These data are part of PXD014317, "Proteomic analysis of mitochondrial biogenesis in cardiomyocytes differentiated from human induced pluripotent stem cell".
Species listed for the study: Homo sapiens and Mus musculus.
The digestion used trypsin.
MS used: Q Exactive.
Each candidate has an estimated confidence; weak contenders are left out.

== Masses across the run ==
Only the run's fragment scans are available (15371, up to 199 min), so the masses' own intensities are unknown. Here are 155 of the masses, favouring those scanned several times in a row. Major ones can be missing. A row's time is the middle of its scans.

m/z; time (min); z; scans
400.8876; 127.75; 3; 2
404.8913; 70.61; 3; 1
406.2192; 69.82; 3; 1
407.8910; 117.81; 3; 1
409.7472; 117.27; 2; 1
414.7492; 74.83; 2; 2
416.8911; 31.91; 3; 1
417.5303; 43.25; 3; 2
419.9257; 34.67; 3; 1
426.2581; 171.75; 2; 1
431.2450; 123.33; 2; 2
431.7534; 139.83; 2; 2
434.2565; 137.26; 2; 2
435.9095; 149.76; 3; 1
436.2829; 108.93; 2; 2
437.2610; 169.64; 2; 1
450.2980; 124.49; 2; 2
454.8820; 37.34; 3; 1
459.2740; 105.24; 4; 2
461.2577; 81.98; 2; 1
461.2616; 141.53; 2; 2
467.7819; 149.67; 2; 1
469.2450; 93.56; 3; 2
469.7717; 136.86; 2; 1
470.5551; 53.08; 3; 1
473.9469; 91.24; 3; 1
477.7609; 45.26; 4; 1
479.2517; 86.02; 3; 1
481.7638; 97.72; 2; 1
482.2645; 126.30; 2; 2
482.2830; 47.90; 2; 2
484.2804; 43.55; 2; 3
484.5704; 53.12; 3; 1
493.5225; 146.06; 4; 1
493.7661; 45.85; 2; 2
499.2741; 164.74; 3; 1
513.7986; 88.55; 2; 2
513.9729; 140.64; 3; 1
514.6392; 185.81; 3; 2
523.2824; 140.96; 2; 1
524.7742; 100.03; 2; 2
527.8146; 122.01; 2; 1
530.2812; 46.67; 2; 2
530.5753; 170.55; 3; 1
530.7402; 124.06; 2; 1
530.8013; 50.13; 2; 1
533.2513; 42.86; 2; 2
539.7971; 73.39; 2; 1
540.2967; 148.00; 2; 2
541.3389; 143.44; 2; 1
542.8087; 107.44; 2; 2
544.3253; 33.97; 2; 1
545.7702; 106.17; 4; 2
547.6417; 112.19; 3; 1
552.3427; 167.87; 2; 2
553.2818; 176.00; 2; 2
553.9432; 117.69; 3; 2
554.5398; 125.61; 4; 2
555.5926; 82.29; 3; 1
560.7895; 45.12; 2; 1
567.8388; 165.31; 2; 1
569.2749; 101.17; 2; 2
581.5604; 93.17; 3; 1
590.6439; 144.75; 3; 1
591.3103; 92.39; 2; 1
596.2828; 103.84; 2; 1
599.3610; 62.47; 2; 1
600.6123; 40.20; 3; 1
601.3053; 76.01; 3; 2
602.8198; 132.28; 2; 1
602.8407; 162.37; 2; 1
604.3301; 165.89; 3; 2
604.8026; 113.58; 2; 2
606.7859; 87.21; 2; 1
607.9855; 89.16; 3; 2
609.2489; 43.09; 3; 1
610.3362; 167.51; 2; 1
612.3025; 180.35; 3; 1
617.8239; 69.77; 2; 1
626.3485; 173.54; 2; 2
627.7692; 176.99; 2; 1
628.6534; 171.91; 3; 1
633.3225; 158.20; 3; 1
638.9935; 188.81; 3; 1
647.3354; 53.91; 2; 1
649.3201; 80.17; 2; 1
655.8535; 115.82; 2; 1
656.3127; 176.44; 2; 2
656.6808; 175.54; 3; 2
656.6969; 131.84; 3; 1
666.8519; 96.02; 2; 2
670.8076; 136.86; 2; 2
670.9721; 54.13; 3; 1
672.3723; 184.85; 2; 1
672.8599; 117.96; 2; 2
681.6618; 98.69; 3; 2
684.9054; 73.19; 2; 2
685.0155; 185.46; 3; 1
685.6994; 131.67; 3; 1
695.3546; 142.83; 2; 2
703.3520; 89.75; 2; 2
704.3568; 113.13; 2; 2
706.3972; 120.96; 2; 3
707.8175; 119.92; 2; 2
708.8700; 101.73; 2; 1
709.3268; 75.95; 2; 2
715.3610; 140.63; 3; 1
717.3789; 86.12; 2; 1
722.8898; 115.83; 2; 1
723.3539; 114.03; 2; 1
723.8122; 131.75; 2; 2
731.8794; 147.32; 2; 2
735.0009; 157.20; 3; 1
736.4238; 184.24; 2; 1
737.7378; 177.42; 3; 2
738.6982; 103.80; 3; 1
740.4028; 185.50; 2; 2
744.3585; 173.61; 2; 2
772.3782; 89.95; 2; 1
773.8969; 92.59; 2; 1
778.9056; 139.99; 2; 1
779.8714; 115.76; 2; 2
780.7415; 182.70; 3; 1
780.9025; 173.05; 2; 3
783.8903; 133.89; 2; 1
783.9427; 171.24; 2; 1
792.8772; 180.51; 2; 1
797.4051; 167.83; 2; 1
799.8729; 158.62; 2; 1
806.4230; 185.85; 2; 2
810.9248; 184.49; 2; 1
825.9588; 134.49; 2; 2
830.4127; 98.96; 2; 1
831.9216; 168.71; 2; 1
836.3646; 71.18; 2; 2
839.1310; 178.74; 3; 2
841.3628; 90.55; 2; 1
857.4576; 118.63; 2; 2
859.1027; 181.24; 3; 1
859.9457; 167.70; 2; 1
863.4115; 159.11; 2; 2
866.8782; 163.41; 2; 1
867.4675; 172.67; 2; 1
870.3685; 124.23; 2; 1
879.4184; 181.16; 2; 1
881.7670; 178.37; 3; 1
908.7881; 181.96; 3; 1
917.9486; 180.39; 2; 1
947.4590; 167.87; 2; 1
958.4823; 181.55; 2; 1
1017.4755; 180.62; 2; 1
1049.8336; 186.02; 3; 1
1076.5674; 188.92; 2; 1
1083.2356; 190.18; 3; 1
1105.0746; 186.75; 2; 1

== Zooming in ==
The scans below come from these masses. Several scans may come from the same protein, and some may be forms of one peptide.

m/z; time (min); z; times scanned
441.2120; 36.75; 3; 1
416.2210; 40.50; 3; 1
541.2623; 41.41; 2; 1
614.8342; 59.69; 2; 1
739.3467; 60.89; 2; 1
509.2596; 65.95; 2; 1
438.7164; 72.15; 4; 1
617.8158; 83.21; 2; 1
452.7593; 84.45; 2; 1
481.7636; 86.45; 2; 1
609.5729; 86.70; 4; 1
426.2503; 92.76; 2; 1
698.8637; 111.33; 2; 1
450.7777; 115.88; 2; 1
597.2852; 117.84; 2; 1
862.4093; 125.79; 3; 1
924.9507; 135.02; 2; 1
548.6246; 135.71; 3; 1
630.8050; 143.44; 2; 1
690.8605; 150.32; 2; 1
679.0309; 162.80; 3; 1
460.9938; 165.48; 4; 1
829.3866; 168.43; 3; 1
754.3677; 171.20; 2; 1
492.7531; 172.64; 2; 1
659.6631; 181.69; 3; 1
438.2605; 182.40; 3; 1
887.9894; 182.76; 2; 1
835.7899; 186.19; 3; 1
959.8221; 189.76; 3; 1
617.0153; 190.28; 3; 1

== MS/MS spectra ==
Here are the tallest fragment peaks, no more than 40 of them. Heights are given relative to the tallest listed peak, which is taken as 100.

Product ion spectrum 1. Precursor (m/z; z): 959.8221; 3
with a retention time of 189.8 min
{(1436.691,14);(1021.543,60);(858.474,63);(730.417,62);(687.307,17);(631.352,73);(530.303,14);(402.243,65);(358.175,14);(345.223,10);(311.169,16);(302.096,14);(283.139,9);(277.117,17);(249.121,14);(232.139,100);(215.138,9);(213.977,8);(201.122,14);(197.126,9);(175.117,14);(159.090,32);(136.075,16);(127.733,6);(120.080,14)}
Fragment assignments:
m/z 120.080: immonium F
m/z 136.075: immonium Y
m/z 159.090: immonium W
m/z 175.117: y1
m/z 197.126: LT-H2O internal
m/z 201.122: VT internal
m/z 215.138: LT internal
m/z 232.139: y2
m/z 249.121: a2
m/z 277.117: b2
m/z 311.169: PNV internal
m/z 345.223: y3
m/z 358.175: b3-H2O
m/z 402.243: y4
m/z 530.303: y5
m/z 631.352: y6
m/z 687.307: b7-H2O
m/z 730.417: y7
m/z 858.474: y8
m/z 1021.543: y9
m/z 1436.691: y12
Interpretation: EFVGGNTPNVLTLVDNWYQVTQGIGR [strong]

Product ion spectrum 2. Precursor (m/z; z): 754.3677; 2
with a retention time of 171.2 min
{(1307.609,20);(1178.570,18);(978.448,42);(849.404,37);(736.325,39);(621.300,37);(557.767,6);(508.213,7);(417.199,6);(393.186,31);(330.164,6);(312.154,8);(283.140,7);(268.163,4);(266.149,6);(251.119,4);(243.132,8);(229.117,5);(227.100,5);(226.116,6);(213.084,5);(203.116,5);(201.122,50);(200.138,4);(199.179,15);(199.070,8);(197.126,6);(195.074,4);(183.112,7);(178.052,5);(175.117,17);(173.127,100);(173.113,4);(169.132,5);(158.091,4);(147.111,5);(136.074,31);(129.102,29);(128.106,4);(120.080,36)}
Fragment assignments:
m/z 158.091: y1-NH3
m/z 173.127: a2
m/z 175.117: y1
m/z 183.112: b2-H2O
m/z 201.122: b2
m/z 229.117: VQ[Deamidated] internal
m/z 243.132: LE internal
m/z 312.154: b3-H2O
m/z 330.164: b3
m/z 393.186: y3
m/z 417.199: b4
m/z 508.213: y4
m/z 621.300: y5
m/z 736.325: y6
m/z 849.404: y7
m/z 978.448: y8
m/z 1178.570: y10
m/z 1307.609: y11
Interpretation: TVQ[Deamidated]SLEIDLDSMR [very strong]

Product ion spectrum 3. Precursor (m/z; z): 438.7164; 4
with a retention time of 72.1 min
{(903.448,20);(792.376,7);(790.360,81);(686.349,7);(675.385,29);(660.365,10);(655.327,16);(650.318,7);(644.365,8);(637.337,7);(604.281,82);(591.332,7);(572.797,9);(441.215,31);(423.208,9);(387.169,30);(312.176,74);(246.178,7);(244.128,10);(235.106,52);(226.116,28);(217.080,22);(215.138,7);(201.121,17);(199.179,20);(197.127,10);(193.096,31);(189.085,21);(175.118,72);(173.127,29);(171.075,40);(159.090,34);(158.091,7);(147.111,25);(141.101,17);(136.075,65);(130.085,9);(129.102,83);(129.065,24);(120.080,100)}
Fragment assignments:
m/z 120.080: immonium F
m/z 136.075: immonium Y
m/z 158.091: y1-NH3
m/z 159.090: immonium W
m/z 175.118: y1
m/z 189.085: a2
m/z 217.080: b2
m/z 244.128: DK internal
m/z 312.176: y2
m/z 387.169: y5-NH3++
m/z 423.208: y3-H2O
m/z 441.215: y3
m/z 604.281: y4
m/z 637.337: y9++
m/z 790.360: y5
m/z 903.448: y6
Interpretation: TDFDKNKIWYEHR [very strong]

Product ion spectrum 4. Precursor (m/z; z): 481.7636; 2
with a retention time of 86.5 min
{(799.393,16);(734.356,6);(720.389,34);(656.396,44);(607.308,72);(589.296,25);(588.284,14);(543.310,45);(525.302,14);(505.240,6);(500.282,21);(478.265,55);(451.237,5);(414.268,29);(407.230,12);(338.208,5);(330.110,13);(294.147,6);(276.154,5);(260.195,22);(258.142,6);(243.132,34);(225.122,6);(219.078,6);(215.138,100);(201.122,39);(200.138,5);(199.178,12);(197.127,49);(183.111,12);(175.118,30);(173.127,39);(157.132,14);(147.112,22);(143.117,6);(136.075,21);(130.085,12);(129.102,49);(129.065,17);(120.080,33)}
Fragment assignments:
m/z 129.102: y1-H2O
m/z 130.085: y1-NH3
m/z 147.112: y1
m/z 215.138: a2
m/z 219.078: AM[Oxidation] internal
m/z 225.122: b2-H2O
m/z 243.132: b2
m/z 260.195: y2
m/z 338.208: b3-H2O
m/z 407.230: y3
m/z 414.268: y4-CH4SO
m/z 478.265: y4
m/z 543.310: y5-CH4SO
m/z 589.296: y5-H2O
m/z 607.308: y5
m/z 656.396: y6-CH4SO
m/z 720.389: y6
Interpretation: EIIEAM[Oxidation]LK [moderate]; alternatively ELIEAM[Oxidation]LK [very weak]
I/L variants: identical fragment masses.

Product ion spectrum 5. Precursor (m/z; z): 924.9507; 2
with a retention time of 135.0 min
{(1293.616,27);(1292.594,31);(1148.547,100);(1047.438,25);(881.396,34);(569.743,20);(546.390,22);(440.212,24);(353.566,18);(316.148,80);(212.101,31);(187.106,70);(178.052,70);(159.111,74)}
Fragment assignments:
m/z 159.111: a2
m/z 187.106: b2
m/z 316.148: b3
m/z 881.396: y7
m/z 1148.547: y10
m/z 1292.594: y12
Interpretation: SVEVAAGSPAVFEAETER [strong]

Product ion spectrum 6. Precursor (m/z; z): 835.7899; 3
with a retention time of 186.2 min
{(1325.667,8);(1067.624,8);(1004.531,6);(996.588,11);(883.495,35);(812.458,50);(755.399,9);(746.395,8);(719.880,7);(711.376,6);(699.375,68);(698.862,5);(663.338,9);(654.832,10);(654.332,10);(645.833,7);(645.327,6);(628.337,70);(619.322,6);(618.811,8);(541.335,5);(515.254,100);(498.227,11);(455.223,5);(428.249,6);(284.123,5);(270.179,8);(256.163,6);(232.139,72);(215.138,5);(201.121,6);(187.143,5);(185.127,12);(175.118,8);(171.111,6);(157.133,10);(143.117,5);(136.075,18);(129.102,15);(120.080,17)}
Fragment assignments:
m/z 120.080: immonium F
m/z 136.075: immonium Y
m/z 143.117: LG-CO internal
m/z 157.133: AL-CO internal
m/z 171.111: LG internal
m/z 175.118: y1
m/z 185.127: AL internal
m/z 232.139: y2
m/z 256.163: ALA internal
m/z 284.123: PAD internal
m/z 428.249: b4
m/z 498.227: y5-NH3
m/z 515.254: y5
m/z 541.335: b5
m/z 618.811: b12-H2O++
m/z 628.337: y6
m/z 654.332: b13-H2O++
m/z 654.832: b13-H2O++ isotope
m/z 663.338: b13++
m/z 699.375: y7
m/z 719.880: b14++
m/z 746.395: b15-H2O++
m/z 755.399: b15++
m/z 812.458: y8
m/z 883.495: y9
m/z 996.588: y10
m/z 1004.531: b10
m/z 1067.624: y11
m/z 1325.667: b13
Interpretation: KALDLGTFTGYSALALALALPADGR [very strong]

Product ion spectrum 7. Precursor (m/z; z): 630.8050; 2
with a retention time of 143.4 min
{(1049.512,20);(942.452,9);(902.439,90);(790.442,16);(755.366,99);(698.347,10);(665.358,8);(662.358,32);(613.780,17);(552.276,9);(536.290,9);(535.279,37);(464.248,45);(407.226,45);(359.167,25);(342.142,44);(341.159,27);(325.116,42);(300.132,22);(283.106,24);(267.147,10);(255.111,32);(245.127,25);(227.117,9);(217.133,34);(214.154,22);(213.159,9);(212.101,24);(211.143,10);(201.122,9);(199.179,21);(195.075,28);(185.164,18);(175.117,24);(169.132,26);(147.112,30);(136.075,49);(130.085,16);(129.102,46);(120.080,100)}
Fragment assignments:
m/z 120.080: immonium F
m/z 129.102: y1-H2O
m/z 130.085: y1-NH3
m/z 136.075: immonium Y
m/z 147.112: y1
m/z 195.075: b2-NH3
m/z 212.101: b2
m/z 217.133: PF-CO internal
m/z 245.127: PF internal
m/z 341.159: b3-H2O
m/z 342.142: b3-NH3
m/z 359.167: b3
m/z 407.226: y3
m/z 464.248: y4
m/z 535.279: y5
m/z 698.347: y6
m/z 755.366: y7
m/z 902.439: y8
m/z 1049.512: y9
Interpretation: NPFFGYAGPYK [very strong]

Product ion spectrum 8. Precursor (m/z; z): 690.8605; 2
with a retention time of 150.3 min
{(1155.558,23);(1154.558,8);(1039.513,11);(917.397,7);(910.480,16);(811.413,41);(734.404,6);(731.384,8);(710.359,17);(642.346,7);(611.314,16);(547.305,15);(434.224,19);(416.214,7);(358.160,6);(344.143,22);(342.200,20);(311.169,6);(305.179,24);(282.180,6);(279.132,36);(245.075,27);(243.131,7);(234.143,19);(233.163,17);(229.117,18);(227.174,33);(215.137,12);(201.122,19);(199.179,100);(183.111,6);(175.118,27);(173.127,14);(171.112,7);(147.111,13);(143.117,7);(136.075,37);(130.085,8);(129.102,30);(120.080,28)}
Fragment assignments:
m/z 129.102: y1-H2O
m/z 130.085: y1-NH3
m/z 136.075: immonium Y
m/z 147.111: y1
m/z 173.127: VT-CO internal
m/z 183.111: VT-H2O internal
m/z 199.179: a2
m/z 201.122: VT internal
m/z 215.137: LE-CO internal
m/z 227.174: b2
m/z 229.117: LD internal
m/z 234.143: y2
m/z 243.131: LE internal
m/z 245.075: DE internal
m/z 305.179: y3
m/z 342.200: b3
m/z 344.143: DEV internal
m/z 358.160: LDE internal
m/z 416.214: y4-H2O
m/z 434.224: y4
m/z 547.305: y5
m/z 710.359: y6
m/z 811.413: y7
m/z 910.480: y8
m/z 1039.513: y9
m/z 1154.558: y10
Interpretation: LLDEVTYLEASK [strong]

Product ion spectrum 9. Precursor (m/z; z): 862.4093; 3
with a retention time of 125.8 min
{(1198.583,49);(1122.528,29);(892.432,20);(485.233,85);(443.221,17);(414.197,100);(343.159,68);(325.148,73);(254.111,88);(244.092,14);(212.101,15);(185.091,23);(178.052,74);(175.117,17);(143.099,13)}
Fragment assignments:
m/z 175.117: y1
m/z 185.091: b2
m/z 212.101: GPG internal
m/z 244.092: GEG internal
m/z 254.111: b3-H2O
m/z 325.148: b4-H2O
m/z 343.159: b4
m/z 414.197: b5
m/z 485.233: b6
m/z 1198.583: y13
Interpretation: [Acetyl]-AASAAAASAAAASAASGSPGPGEGSAGGEKR [weak]

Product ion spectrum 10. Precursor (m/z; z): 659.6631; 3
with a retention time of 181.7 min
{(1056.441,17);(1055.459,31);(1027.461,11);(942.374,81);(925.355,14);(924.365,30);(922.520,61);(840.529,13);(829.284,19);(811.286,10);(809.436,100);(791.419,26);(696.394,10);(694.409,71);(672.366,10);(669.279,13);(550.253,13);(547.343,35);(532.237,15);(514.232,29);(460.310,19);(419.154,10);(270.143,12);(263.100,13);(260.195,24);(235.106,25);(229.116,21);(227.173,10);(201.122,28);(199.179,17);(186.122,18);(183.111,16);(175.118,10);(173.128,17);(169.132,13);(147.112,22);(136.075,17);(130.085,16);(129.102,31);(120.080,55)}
Fragment assignments:
m/z 120.080: immonium F
m/z 129.102: y1-H2O
m/z 130.085: y1-NH3
m/z 147.112: y1
m/z 173.128: a2
m/z 183.111: b2-H2O
m/z 199.179: IL-CO internal
m/z 201.122: b2
m/z 227.173: IL internal
m/z 229.116: LD internal
m/z 235.106: FS internal
m/z 260.195: y2
m/z 263.100: DF internal
m/z 460.310: y4
m/z 547.343: y5
m/z 669.279: b6
m/z 694.409: y6
m/z 791.419: y7-H2O
m/z 809.436: y7
m/z 922.520: y8
m/z 924.365: b9-H2O
m/z 942.374: b9
m/z 1027.461: a10
m/z 1055.459: b10
Interpretation: ISDSHEDTGILDFSSLLK [very strong]

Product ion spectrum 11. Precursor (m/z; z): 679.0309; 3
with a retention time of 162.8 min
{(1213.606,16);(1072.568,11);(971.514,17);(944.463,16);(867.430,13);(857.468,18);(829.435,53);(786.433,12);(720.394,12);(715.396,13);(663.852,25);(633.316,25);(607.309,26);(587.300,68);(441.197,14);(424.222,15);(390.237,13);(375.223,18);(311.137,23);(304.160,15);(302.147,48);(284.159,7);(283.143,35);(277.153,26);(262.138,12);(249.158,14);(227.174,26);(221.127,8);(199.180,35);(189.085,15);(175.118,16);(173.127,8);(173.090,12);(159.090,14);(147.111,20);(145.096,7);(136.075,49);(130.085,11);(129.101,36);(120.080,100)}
Fragment assignments:
m/z 120.080: immonium F
m/z 129.101: y1-H2O
m/z 130.085: y1-NH3
m/z 136.075: immonium Y
m/z 145.096: a2
m/z 147.111: y1
m/z 173.090: b2
m/z 199.180: LL-CO internal
m/z 227.174: LL internal
m/z 249.158: YL-CO internal
m/z 262.138: y2
m/z 277.153: YL internal
m/z 283.143: FY-CO internal
m/z 302.147: b3-H2O
m/z 311.137: FY internal
m/z 375.223: y3
m/z 390.237: YLL internal
m/z 424.222: FYL internal
m/z 441.197: PDLD internal
m/z 587.300: y5
m/z 607.309: y12++
m/z 663.852: y13++
m/z 715.396: y6
m/z 720.394: y14++
m/z 786.433: y7
m/z 857.468: y8
m/z 971.514: y9
m/z 1213.606: y12
Interpretation: ATFYLLIGNANAAKPDLDK [very strong]

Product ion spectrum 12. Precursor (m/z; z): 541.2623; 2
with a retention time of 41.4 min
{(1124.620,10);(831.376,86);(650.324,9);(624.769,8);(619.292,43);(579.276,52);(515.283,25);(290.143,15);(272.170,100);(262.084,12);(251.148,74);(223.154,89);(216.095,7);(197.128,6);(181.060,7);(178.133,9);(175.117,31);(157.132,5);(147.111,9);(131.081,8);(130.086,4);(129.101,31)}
Fragment assignments:
m/z 175.117: y1
m/z 223.154: a2
m/z 251.148: b2
m/z 619.292: y5
m/z 831.376: y7
Interpretation: HLPDGNIC[Carbamidomethyl]R [weak]

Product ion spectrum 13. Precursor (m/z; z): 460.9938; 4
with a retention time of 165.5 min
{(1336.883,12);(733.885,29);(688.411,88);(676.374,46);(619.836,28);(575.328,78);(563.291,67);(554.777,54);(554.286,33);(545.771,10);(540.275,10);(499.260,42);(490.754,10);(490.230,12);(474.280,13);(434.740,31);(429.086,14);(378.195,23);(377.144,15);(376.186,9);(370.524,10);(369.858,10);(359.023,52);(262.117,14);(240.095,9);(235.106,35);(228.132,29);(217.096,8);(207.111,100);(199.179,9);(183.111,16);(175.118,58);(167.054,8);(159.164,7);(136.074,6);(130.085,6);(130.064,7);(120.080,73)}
Fragment assignments:
m/z 120.080: immonium F
m/z 175.118: y1
m/z 228.132: b2
m/z 262.117: NF internal
m/z 376.186: FDL internal
m/z 377.144: NFD internal
m/z 378.195: y6++
m/z 434.740: y7++
m/z 490.230: b4
m/z 490.754: y8-NH3++
m/z 499.260: y8++
m/z 554.286: y9-H2O++
m/z 554.777: y9-NH3++
m/z 563.291: y9++
m/z 619.836: y10++
m/z 676.374: y11++
m/z 733.885: y12++
Interpretation: LNFDLIQELSHEARR [very strong]

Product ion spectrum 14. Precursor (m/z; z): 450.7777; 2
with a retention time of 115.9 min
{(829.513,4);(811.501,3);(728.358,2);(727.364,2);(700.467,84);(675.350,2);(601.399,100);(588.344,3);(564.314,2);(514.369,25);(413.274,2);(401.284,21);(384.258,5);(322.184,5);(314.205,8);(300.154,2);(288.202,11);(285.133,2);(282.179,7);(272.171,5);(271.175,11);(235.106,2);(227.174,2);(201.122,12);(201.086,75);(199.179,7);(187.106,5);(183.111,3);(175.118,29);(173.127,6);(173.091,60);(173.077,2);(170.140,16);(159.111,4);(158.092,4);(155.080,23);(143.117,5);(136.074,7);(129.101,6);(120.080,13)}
Fragment assignments:
m/z 158.092: y1-NH3
m/z 159.111: VS-CO internal
m/z 173.091: a2
m/z 173.127: SL-CO internal
m/z 175.118: y1
m/z 183.111: SL-H2O internal
m/z 187.106: VS internal
m/z 199.179: LL-CO internal
m/z 201.086: b2
m/z 201.122: SL internal
m/z 227.174: LL internal
m/z 271.175: y2-NH3
m/z 288.202: y2
m/z 300.154: b3
m/z 314.205: SLL internal
m/z 384.258: y3-NH3
m/z 401.284: y3
m/z 413.274: VSLL internal
m/z 514.369: y4
m/z 601.399: y5
m/z 700.467: y6
m/z 811.501: y7-H2O
m/z 829.513: y7
Interpretation: AQ[Deamidated]VSLLIR [very strong]

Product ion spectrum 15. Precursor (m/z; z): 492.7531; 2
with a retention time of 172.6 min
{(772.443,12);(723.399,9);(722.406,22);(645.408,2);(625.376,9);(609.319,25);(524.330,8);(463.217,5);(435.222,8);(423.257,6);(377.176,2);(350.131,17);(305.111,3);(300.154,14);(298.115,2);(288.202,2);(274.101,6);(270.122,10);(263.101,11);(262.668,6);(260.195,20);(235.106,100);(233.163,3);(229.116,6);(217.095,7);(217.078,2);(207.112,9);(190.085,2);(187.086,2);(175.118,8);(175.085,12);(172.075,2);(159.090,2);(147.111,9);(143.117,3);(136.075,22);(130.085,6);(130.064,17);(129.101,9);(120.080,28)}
Fragment assignments:
m/z 120.080: immonium F
m/z 129.101: y1-H2O
m/z 130.085: y1-NH3
m/z 136.075: immonium Y
m/z 147.111: y1
m/z 229.116: ID internal
m/z 235.106: a2
m/z 260.195: y2
m/z 263.101: b2
m/z 300.154: IDA internal
m/z 350.131: DAY internal
m/z 423.257: y3
m/z 463.217: IDAY internal
m/z 609.319: y5
m/z 722.406: y6
Interpretation: DFIDAYLK [very strong]

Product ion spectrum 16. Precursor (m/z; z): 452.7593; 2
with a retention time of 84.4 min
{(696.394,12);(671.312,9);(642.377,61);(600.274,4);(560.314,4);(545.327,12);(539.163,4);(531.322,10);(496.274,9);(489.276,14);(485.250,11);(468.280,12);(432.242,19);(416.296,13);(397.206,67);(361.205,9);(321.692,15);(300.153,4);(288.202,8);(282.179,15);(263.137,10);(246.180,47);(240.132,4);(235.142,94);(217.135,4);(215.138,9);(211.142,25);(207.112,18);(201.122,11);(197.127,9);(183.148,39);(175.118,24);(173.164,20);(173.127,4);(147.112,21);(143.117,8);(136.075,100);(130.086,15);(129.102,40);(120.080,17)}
Fragment assignments:
m/z 129.102: y1-H2O
m/z 130.086: y1-NH3
m/z 136.075: immonium Y
m/z 147.112: y1
m/z 183.148: PL-CO internal
m/z 197.127: VP internal
m/z 211.142: PL internal
m/z 235.142: a2
m/z 246.180: y2
m/z 263.137: b2
m/z 282.179: PLA internal
m/z 300.153: LAD internal
m/z 321.692: y6++
m/z 361.205: y3
m/z 397.206: PLAD internal
m/z 432.242: y4
m/z 496.274: PLADV internal
m/z 545.327: y5
m/z 642.377: y6
Interpretation: YVPLADVK [very strong]

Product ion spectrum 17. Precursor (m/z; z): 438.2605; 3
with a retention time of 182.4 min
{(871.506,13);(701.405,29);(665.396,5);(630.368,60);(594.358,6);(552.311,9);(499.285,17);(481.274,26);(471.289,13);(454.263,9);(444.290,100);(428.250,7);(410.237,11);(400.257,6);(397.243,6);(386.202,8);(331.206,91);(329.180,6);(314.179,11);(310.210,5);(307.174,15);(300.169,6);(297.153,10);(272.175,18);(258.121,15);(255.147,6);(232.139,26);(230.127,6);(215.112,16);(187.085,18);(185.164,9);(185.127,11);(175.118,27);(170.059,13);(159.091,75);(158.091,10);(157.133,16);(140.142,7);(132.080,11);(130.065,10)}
Fragment assignments:
m/z 157.133: a2
m/z 158.091: y1-NH3
m/z 159.091: immonium W
m/z 175.118: y1
m/z 185.127: b2
m/z 215.112: y2-NH3
m/z 230.127: AW-CO internal
m/z 232.139: y2
m/z 258.121: AW internal
m/z 272.175: WI-CO internal
m/z 300.169: WI internal
m/z 307.174: y5-NH3++
m/z 314.179: y3-NH3
m/z 329.180: b4
m/z 331.206: y3
m/z 444.290: y4
m/z 471.289: a6
m/z 481.274: b6-H2O
m/z 499.285: b6
m/z 594.358: b7-H2O
m/z 630.368: y5
m/z 665.396: b8-H2O
m/z 701.405: y6
m/z 871.506: y8
Interpretation: IASGLGLAWIVGR [very strong]

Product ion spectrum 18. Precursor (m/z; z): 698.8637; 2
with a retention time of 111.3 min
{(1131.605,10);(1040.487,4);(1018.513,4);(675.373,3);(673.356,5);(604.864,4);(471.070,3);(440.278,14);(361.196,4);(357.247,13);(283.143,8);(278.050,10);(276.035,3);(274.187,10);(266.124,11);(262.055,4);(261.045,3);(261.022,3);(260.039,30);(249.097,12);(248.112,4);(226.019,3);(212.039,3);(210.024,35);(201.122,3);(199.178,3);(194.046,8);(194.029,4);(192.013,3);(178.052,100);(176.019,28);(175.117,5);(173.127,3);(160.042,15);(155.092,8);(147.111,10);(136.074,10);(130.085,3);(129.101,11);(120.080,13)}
Fragment assignments:
m/z 120.080: immonium F
m/z 129.101: y1-H2O
m/z 130.085: y1-NH3
m/z 147.111: y1
m/z 248.112: b2-H2O
m/z 249.097: b2-NH3
m/z 266.124: b2
m/z 357.247: y3
m/z 361.196: b3-H2O
m/z 675.373: y6
m/z 1018.513: y9
m/z 1040.487: b9
m/z 1131.605: y10
Interpretation: HQLVEDGFNPLK [strong]

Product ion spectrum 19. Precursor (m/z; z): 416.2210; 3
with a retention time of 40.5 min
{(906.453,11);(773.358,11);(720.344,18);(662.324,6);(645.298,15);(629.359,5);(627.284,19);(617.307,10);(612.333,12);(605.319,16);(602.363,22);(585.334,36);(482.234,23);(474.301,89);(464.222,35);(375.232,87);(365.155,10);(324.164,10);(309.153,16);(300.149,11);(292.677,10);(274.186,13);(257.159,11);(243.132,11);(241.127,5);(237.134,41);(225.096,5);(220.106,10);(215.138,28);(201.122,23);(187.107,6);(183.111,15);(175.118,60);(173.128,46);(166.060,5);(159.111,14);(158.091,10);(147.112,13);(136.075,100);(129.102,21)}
Fragment assignments:
m/z 136.075: immonium Y
m/z 158.091: y1-NH3
m/z 173.128: VT-CO internal
m/z 175.118: y1
m/z 183.111: VT-H2O internal
m/z 201.122: VT internal
m/z 225.096: HS internal
m/z 237.134: b2
m/z 257.159: y2-NH3
m/z 274.186: y2
m/z 292.677: y5-H2O++
m/z 324.164: b3
m/z 375.232: y3
m/z 464.222: b5-H2O
m/z 474.301: y4
m/z 482.234: b5
m/z 585.334: y5-NH3
m/z 602.363: y5
m/z 627.284: b6-H2O
m/z 645.298: b6
m/z 773.358: b7
m/z 906.453: y8-NH3
Interpretation: VHSGTYQVTVR [very strong]

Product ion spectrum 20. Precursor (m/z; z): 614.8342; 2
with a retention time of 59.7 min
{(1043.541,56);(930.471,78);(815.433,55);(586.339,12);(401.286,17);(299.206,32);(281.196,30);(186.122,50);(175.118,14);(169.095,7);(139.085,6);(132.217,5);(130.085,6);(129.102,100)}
Fragment assignments:
m/z 169.095: b2-NH3
m/z 175.118: y1
m/z 186.122: b2
m/z 281.196: b3-H2O
m/z 299.206: b3
m/z 401.286: y3
m/z 815.433: y7
m/z 1043.541: y9
Interpretation: GKLDGNQDLIR [very strong]

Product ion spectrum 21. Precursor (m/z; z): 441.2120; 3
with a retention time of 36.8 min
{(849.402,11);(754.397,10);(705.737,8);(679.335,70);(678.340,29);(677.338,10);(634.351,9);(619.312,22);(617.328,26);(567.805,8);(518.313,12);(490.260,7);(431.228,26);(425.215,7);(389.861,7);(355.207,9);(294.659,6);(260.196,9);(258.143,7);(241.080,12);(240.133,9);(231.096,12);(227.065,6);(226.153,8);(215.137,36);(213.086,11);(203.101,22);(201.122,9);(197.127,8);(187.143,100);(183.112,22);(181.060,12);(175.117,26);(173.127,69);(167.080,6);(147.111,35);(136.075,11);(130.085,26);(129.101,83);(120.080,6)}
Fragment assignments:
m/z 129.101: y1-H2O
m/z 130.085: y1-NH3
m/z 136.075: immonium Y
m/z 147.111: y1
m/z 187.143: a2
m/z 197.127: b2-H2O
m/z 201.122: y2-NH3
m/z 215.137: b2
m/z 355.207: y3
m/z 619.312: y5
m/z 849.402: y7
Interpretation: TLEETETYHAK [very strong]

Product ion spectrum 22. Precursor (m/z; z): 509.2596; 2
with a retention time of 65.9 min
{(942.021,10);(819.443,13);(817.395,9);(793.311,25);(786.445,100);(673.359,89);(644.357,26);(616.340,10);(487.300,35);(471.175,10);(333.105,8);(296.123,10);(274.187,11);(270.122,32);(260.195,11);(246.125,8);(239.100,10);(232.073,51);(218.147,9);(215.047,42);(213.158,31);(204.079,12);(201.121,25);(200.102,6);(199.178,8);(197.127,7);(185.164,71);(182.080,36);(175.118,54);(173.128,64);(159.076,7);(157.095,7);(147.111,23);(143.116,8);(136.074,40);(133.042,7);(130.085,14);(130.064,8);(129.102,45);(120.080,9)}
Fragment assignments:
m/z 133.042: immonium C(cam)
m/z 175.118: y1
m/z 204.079: a2
m/z 232.073: b2
m/z 487.300: y4
m/z 616.340: y5
m/z 673.359: y6
m/z 786.445: y7
Interpretation: AC[Carbamidomethyl]LGEQLAR [very strong]

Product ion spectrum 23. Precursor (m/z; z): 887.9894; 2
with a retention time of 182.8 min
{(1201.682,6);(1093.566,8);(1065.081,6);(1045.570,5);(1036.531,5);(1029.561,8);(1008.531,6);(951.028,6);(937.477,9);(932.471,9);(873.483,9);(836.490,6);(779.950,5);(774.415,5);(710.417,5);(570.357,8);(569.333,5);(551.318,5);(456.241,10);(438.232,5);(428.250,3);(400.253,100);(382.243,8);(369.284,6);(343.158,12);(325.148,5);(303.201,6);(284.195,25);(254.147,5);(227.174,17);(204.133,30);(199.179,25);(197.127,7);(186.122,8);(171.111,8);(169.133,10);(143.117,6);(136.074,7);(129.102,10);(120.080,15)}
Fragment assignments:
m/z 129.102: y1-H2O
m/z 136.074: immonium Y
m/z 143.117: LG-CO internal
m/z 169.133: PV-CO internal
m/z 171.111: LG internal
m/z 186.122: y2-H2O
m/z 197.127: PV internal
m/z 199.179: a2
m/z 204.133: y2
m/z 227.174: b2
m/z 254.147: PVG internal
m/z 284.195: b3
m/z 303.201: y3
m/z 343.158: GLGD internal
m/z 382.243: y4-H2O
m/z 400.253: y4
m/z 551.318: b6-H2O
m/z 569.333: b6
m/z 570.357: y6
m/z 710.417: y8-CH4SO
m/z 774.415: y8
m/z 873.483: y9-CH4SO
m/z 937.477: y9
m/z 1029.561: y11-CH4SO
m/z 1093.566: y11
Interpretation: ILGLGDLGVYGM[Oxidation]GIPVGK [very strong]

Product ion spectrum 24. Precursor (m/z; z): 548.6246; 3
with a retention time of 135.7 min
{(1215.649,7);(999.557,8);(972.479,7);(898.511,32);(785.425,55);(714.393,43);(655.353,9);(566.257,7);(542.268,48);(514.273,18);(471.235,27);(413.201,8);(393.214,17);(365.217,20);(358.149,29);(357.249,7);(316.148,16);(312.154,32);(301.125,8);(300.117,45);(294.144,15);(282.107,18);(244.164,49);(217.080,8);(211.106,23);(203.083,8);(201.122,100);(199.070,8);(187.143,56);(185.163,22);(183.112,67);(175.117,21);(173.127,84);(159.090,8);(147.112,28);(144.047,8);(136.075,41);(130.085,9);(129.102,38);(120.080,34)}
Fragment assignments:
m/z 129.102: y1-H2O
m/z 130.085: y1-NH3
m/z 136.075: immonium Y
m/z 147.112: y1
m/z 199.070: DT-H2O internal
m/z 201.122: a2
m/z 211.106: b2-H2O
m/z 217.080: DT internal
m/z 244.164: y2
m/z 312.154: b3-H2O
m/z 316.148: TVD internal
m/z 357.249: y3
m/z 358.149: GYH internal
m/z 393.214: y7++
m/z 471.235: GYHL internal
m/z 714.393: y6
m/z 785.425: y7
m/z 898.511: y8
m/z 999.557: y9
Interpretation: EVTVDTTLAGYHLPK [very strong]

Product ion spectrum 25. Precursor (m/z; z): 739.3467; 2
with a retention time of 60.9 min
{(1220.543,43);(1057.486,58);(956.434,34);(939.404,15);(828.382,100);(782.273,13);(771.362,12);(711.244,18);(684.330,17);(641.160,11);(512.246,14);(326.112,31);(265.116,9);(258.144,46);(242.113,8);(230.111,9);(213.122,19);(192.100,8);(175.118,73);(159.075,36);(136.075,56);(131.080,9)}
Fragment assignments:
m/z 131.080: a2
m/z 136.075: immonium Y
m/z 159.075: b2
m/z 175.118: y1
m/z 230.111: TQ internal
m/z 258.144: b3
m/z 265.116: YT internal
m/z 512.246: y4
m/z 684.330: y6
m/z 771.362: y7
m/z 828.382: y8
m/z 939.404: y9-NH3
m/z 956.434: y9
m/z 1057.486: y10
m/z 1220.543: y11
Interpretation: SAVYTQGSTAYSSR [very strong]

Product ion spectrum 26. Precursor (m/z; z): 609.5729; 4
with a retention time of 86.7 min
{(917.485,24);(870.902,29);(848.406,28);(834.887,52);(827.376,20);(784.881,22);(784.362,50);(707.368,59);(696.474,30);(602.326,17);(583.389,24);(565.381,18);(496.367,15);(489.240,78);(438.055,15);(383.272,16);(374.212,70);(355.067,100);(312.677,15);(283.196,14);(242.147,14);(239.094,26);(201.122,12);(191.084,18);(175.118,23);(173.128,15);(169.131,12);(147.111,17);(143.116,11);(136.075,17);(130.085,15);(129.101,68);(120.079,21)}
Fragment assignments:
m/z 173.128: IS-CO internal
m/z 175.118: y1
m/z 201.122: IS internal
m/z 283.196: b5-H2O++
m/z 374.212: y3
m/z 383.272: b3
m/z 489.240: y4
m/z 496.367: b4
m/z 565.381: b5-H2O
m/z 583.389: b5
m/z 602.326: y5
m/z 696.474: b6
m/z 784.362: y14++
m/z 834.887: y15++
m/z 917.485: b17++
Interpretation: RILISLATGHREEGGENLDQAR [strong]

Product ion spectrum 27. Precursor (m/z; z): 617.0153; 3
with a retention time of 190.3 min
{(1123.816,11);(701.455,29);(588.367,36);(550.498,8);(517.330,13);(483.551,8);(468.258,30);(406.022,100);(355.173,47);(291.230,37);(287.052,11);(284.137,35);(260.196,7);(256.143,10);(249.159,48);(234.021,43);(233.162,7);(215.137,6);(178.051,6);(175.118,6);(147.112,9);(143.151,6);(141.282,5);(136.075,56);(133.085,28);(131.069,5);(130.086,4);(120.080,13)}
Fragment assignments:
m/z 130.086: y1-NH3
m/z 136.075: immonium Y
m/z 147.112: y1
m/z 249.159: a2
m/z 260.196: y2
m/z 355.173: PWA internal
m/z 468.258: y9++
m/z 517.330: y5
m/z 588.367: y6
m/z 701.455: y7
Interpretation: YLPWALVASM[Oxidation]LAGSLLK [strong]

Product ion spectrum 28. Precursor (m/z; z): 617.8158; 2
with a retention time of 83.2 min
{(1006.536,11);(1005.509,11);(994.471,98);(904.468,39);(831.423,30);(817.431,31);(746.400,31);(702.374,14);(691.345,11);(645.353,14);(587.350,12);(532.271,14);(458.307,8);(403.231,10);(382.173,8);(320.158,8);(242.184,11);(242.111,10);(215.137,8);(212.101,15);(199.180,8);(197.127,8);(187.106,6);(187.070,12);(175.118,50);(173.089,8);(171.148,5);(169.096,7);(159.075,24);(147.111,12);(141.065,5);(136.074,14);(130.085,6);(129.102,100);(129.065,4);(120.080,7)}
Fragment assignments:
m/z 141.065: b2-H2O
m/z 159.075: b2
m/z 175.118: y1
m/z 212.101: b3-H2O
m/z 403.231: y3
m/z 532.271: y4
m/z 645.353: y5
m/z 746.400: y6
m/z 817.431: y7
m/z 904.468: y8
m/z 1005.509: y9
Interpretation: ASATSATLELDR [very strong]

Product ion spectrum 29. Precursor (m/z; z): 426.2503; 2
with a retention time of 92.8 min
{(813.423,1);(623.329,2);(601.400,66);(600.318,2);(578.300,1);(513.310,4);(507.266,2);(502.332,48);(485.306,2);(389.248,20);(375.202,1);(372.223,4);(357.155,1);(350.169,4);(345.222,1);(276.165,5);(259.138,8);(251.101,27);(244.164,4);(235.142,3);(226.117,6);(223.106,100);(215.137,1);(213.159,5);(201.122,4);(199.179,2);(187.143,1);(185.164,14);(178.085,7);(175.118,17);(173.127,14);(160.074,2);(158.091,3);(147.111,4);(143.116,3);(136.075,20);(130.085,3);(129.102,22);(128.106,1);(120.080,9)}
Fragment assignments:
m/z 136.075: immonium Y
m/z 158.091: y1-NH3
m/z 175.118: y1
m/z 185.164: VL-CO internal
m/z 187.143: LT-CO internal
m/z 213.159: VL internal
m/z 215.137: LT internal
m/z 223.106: a2
m/z 251.101: b2
m/z 259.138: y2-NH3
m/z 276.165: y2
m/z 350.169: b3
m/z 372.223: y3-NH3
m/z 389.248: y3
m/z 485.306: y4-NH3
m/z 502.332: y4
m/z 601.400: y5
Interpretation: SYVLLTR [very strong]

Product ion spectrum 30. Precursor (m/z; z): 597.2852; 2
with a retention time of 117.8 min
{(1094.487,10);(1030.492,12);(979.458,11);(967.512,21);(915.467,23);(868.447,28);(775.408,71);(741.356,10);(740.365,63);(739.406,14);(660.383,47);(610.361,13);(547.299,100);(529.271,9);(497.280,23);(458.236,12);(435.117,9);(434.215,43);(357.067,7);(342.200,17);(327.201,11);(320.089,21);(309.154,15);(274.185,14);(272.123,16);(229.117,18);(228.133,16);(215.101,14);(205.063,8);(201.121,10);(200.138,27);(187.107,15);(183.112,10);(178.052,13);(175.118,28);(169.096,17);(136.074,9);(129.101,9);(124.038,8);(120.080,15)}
Fragment assignments:
m/z 175.118: y1
m/z 187.107: a2
m/z 201.121: DI-CO internal
m/z 205.063: GM[Oxidation] internal
m/z 215.101: b2
m/z 229.117: DI internal
m/z 272.123: b3
m/z 274.185: y2
m/z 320.089: DGM[Oxidation] internal
m/z 342.200: DIL internal
m/z 434.215: y3
m/z 435.117: DGM[Oxidation]D internal
m/z 547.299: y4
m/z 660.383: y5
m/z 775.408: y6
m/z 915.467: y8-CH4SO
m/z 979.458: y8
m/z 1030.492: y9-CH4SO
m/z 1094.487: y9
Interpretation: VDGM[Oxidation]DILC[Carbamidomethyl]VR [very strong]

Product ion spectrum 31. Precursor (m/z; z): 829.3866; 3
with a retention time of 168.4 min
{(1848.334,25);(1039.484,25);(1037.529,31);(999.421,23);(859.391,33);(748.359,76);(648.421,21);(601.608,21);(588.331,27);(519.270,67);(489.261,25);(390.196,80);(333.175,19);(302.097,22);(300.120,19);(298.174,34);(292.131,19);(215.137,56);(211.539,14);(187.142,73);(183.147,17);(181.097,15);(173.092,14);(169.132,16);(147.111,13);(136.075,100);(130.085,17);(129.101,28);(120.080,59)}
Fragment assignments:
m/z 129.101: y1-H2O
m/z 130.085: y1-NH3
m/z 136.075: immonium Y
m/z 147.111: y1
m/z 187.142: a2
m/z 215.137: b2
m/z 298.174: b3-H2O
m/z 302.097: ADD internal
m/z 333.175: y3
m/z 390.196: y4
m/z 489.261: y5
m/z 588.331: y6
m/z 748.359: y7
m/z 859.391: y8-NH3
m/z 1039.484: y9
Interpretation: TLTISQC[Carbamidomethyl]SLADDAAYQC[Carbamidomethyl]VVGGEK [strong]

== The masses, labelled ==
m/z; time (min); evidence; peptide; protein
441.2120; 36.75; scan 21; TLEETETYHAK; MYOM1
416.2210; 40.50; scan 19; VHSGTYQVTVR; MYBPC3
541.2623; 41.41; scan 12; HLPDGNIC[Carbamidomethyl]R (uncertain); BPHL, if the peptide is right
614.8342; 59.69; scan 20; GKLDGNQDLIR; IDH2
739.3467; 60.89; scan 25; SAVYTQGSTAYSSR; MYOM1
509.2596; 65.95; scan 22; AC[Carbamidomethyl]LGEQLAR; CYP2J2 (or a close relative)
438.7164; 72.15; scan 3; TDFDKNKIWYEHR; IDH2
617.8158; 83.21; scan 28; ASATSATLELDR; TGFB1I1
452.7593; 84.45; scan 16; YVPLADVK; TMPO
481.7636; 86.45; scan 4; EIIEAM[Oxidation]LK (I or L uncertain); SCARB2
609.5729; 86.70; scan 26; RILISLATGHREEGGENLDQAR; ANXA6
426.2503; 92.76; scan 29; SYVLLTR; SLC27A6
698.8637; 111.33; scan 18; HQLVEDGFNPLK; SLC27A6
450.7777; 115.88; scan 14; AQ[Deamidated]VSLLIR; PHB2
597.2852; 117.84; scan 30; VDGM[Oxidation]DILC[Carbamidomethyl]VR; PDHA1
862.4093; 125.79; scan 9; [Acetyl]-AASAAAASAAAASAASGSPGPGEGSAGGEKR (uncertain); TRIM28, if the peptide is right
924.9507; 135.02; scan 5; SVEVAAGSPAVFEAETER; MYBPC3
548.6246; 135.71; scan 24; EVTVDTTLAGYHLPK; CYP2J2
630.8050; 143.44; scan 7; NPFFGYAGPYK; SLC27A6
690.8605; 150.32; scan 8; LLDEVTYLEASK; CYP2J2
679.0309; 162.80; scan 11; ATFYLLIGNANAAKPDLDK; TOMM70
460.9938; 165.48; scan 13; LNFDLIQELSHEARR; MYBPC3
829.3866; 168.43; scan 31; TLTISQC[Carbamidomethyl]SLADDAAYQC[Carbamidomethyl]VVGGEK; MYBPC3
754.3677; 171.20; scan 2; TVQ[Deamidated]SLEIDLDSMR; KRT18 (or a close relative)
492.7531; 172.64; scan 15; DFIDAYLK; CYP2J2
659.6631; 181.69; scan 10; ISDSHEDTGILDFSSLLK; MYBPC3
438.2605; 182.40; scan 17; IASGLGLAWIVGR; MGST3
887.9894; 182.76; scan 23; ILGLGDLGVYGM[Oxidation]GIPVGK; ME2
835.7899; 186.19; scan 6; KALDLGTFTGYSALALALALPADGR; COMTD1
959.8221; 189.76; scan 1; EFVGGNTPNVLTLVDNWYQVTQGIGR; APOL2
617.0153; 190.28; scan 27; YLPWALVASM[Oxidation]LAGSLLK; FITM2

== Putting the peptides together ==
- Scans 3 and 20: 2 peptides of Isocitrate dehydrogenase [NADP], mitochondrial (IDH2, P48735). These scans cover residues 276-288 and 383-393 of its 452 residues.
- Scans 5, 10, 13, 19 and 31: 5 peptides of Myosin-binding protein C, cardiac-type (MYBPC3, Q14896). These scans cover residues 18-35, 283-300, 420-442, 821-835 and 1038-1048 of its 1274 residues.
- Scans 7, 18 and 29: 3 peptides of Long-chain fatty acid transport protein 6 (SLC27A6, Q9Y2P4). These scans cover residues 432-442, 575-586 and 600-606 of its 619 residues.
- Scans 8, 15, 22 and 24: 4 peptides of Cytochrome P450 2J2 (CYP2J2, P51589). These scans cover residues 214-225, 276-283, 383-397 and 447-455 of its 502 residues. 1 of the peptides could also come from a close relative.
- Scans 21 and 25: 2 peptides of Myomesin-1 (MYOM1, P52179). These scans cover residues 36-49 and 257-267 of its 1685 residues.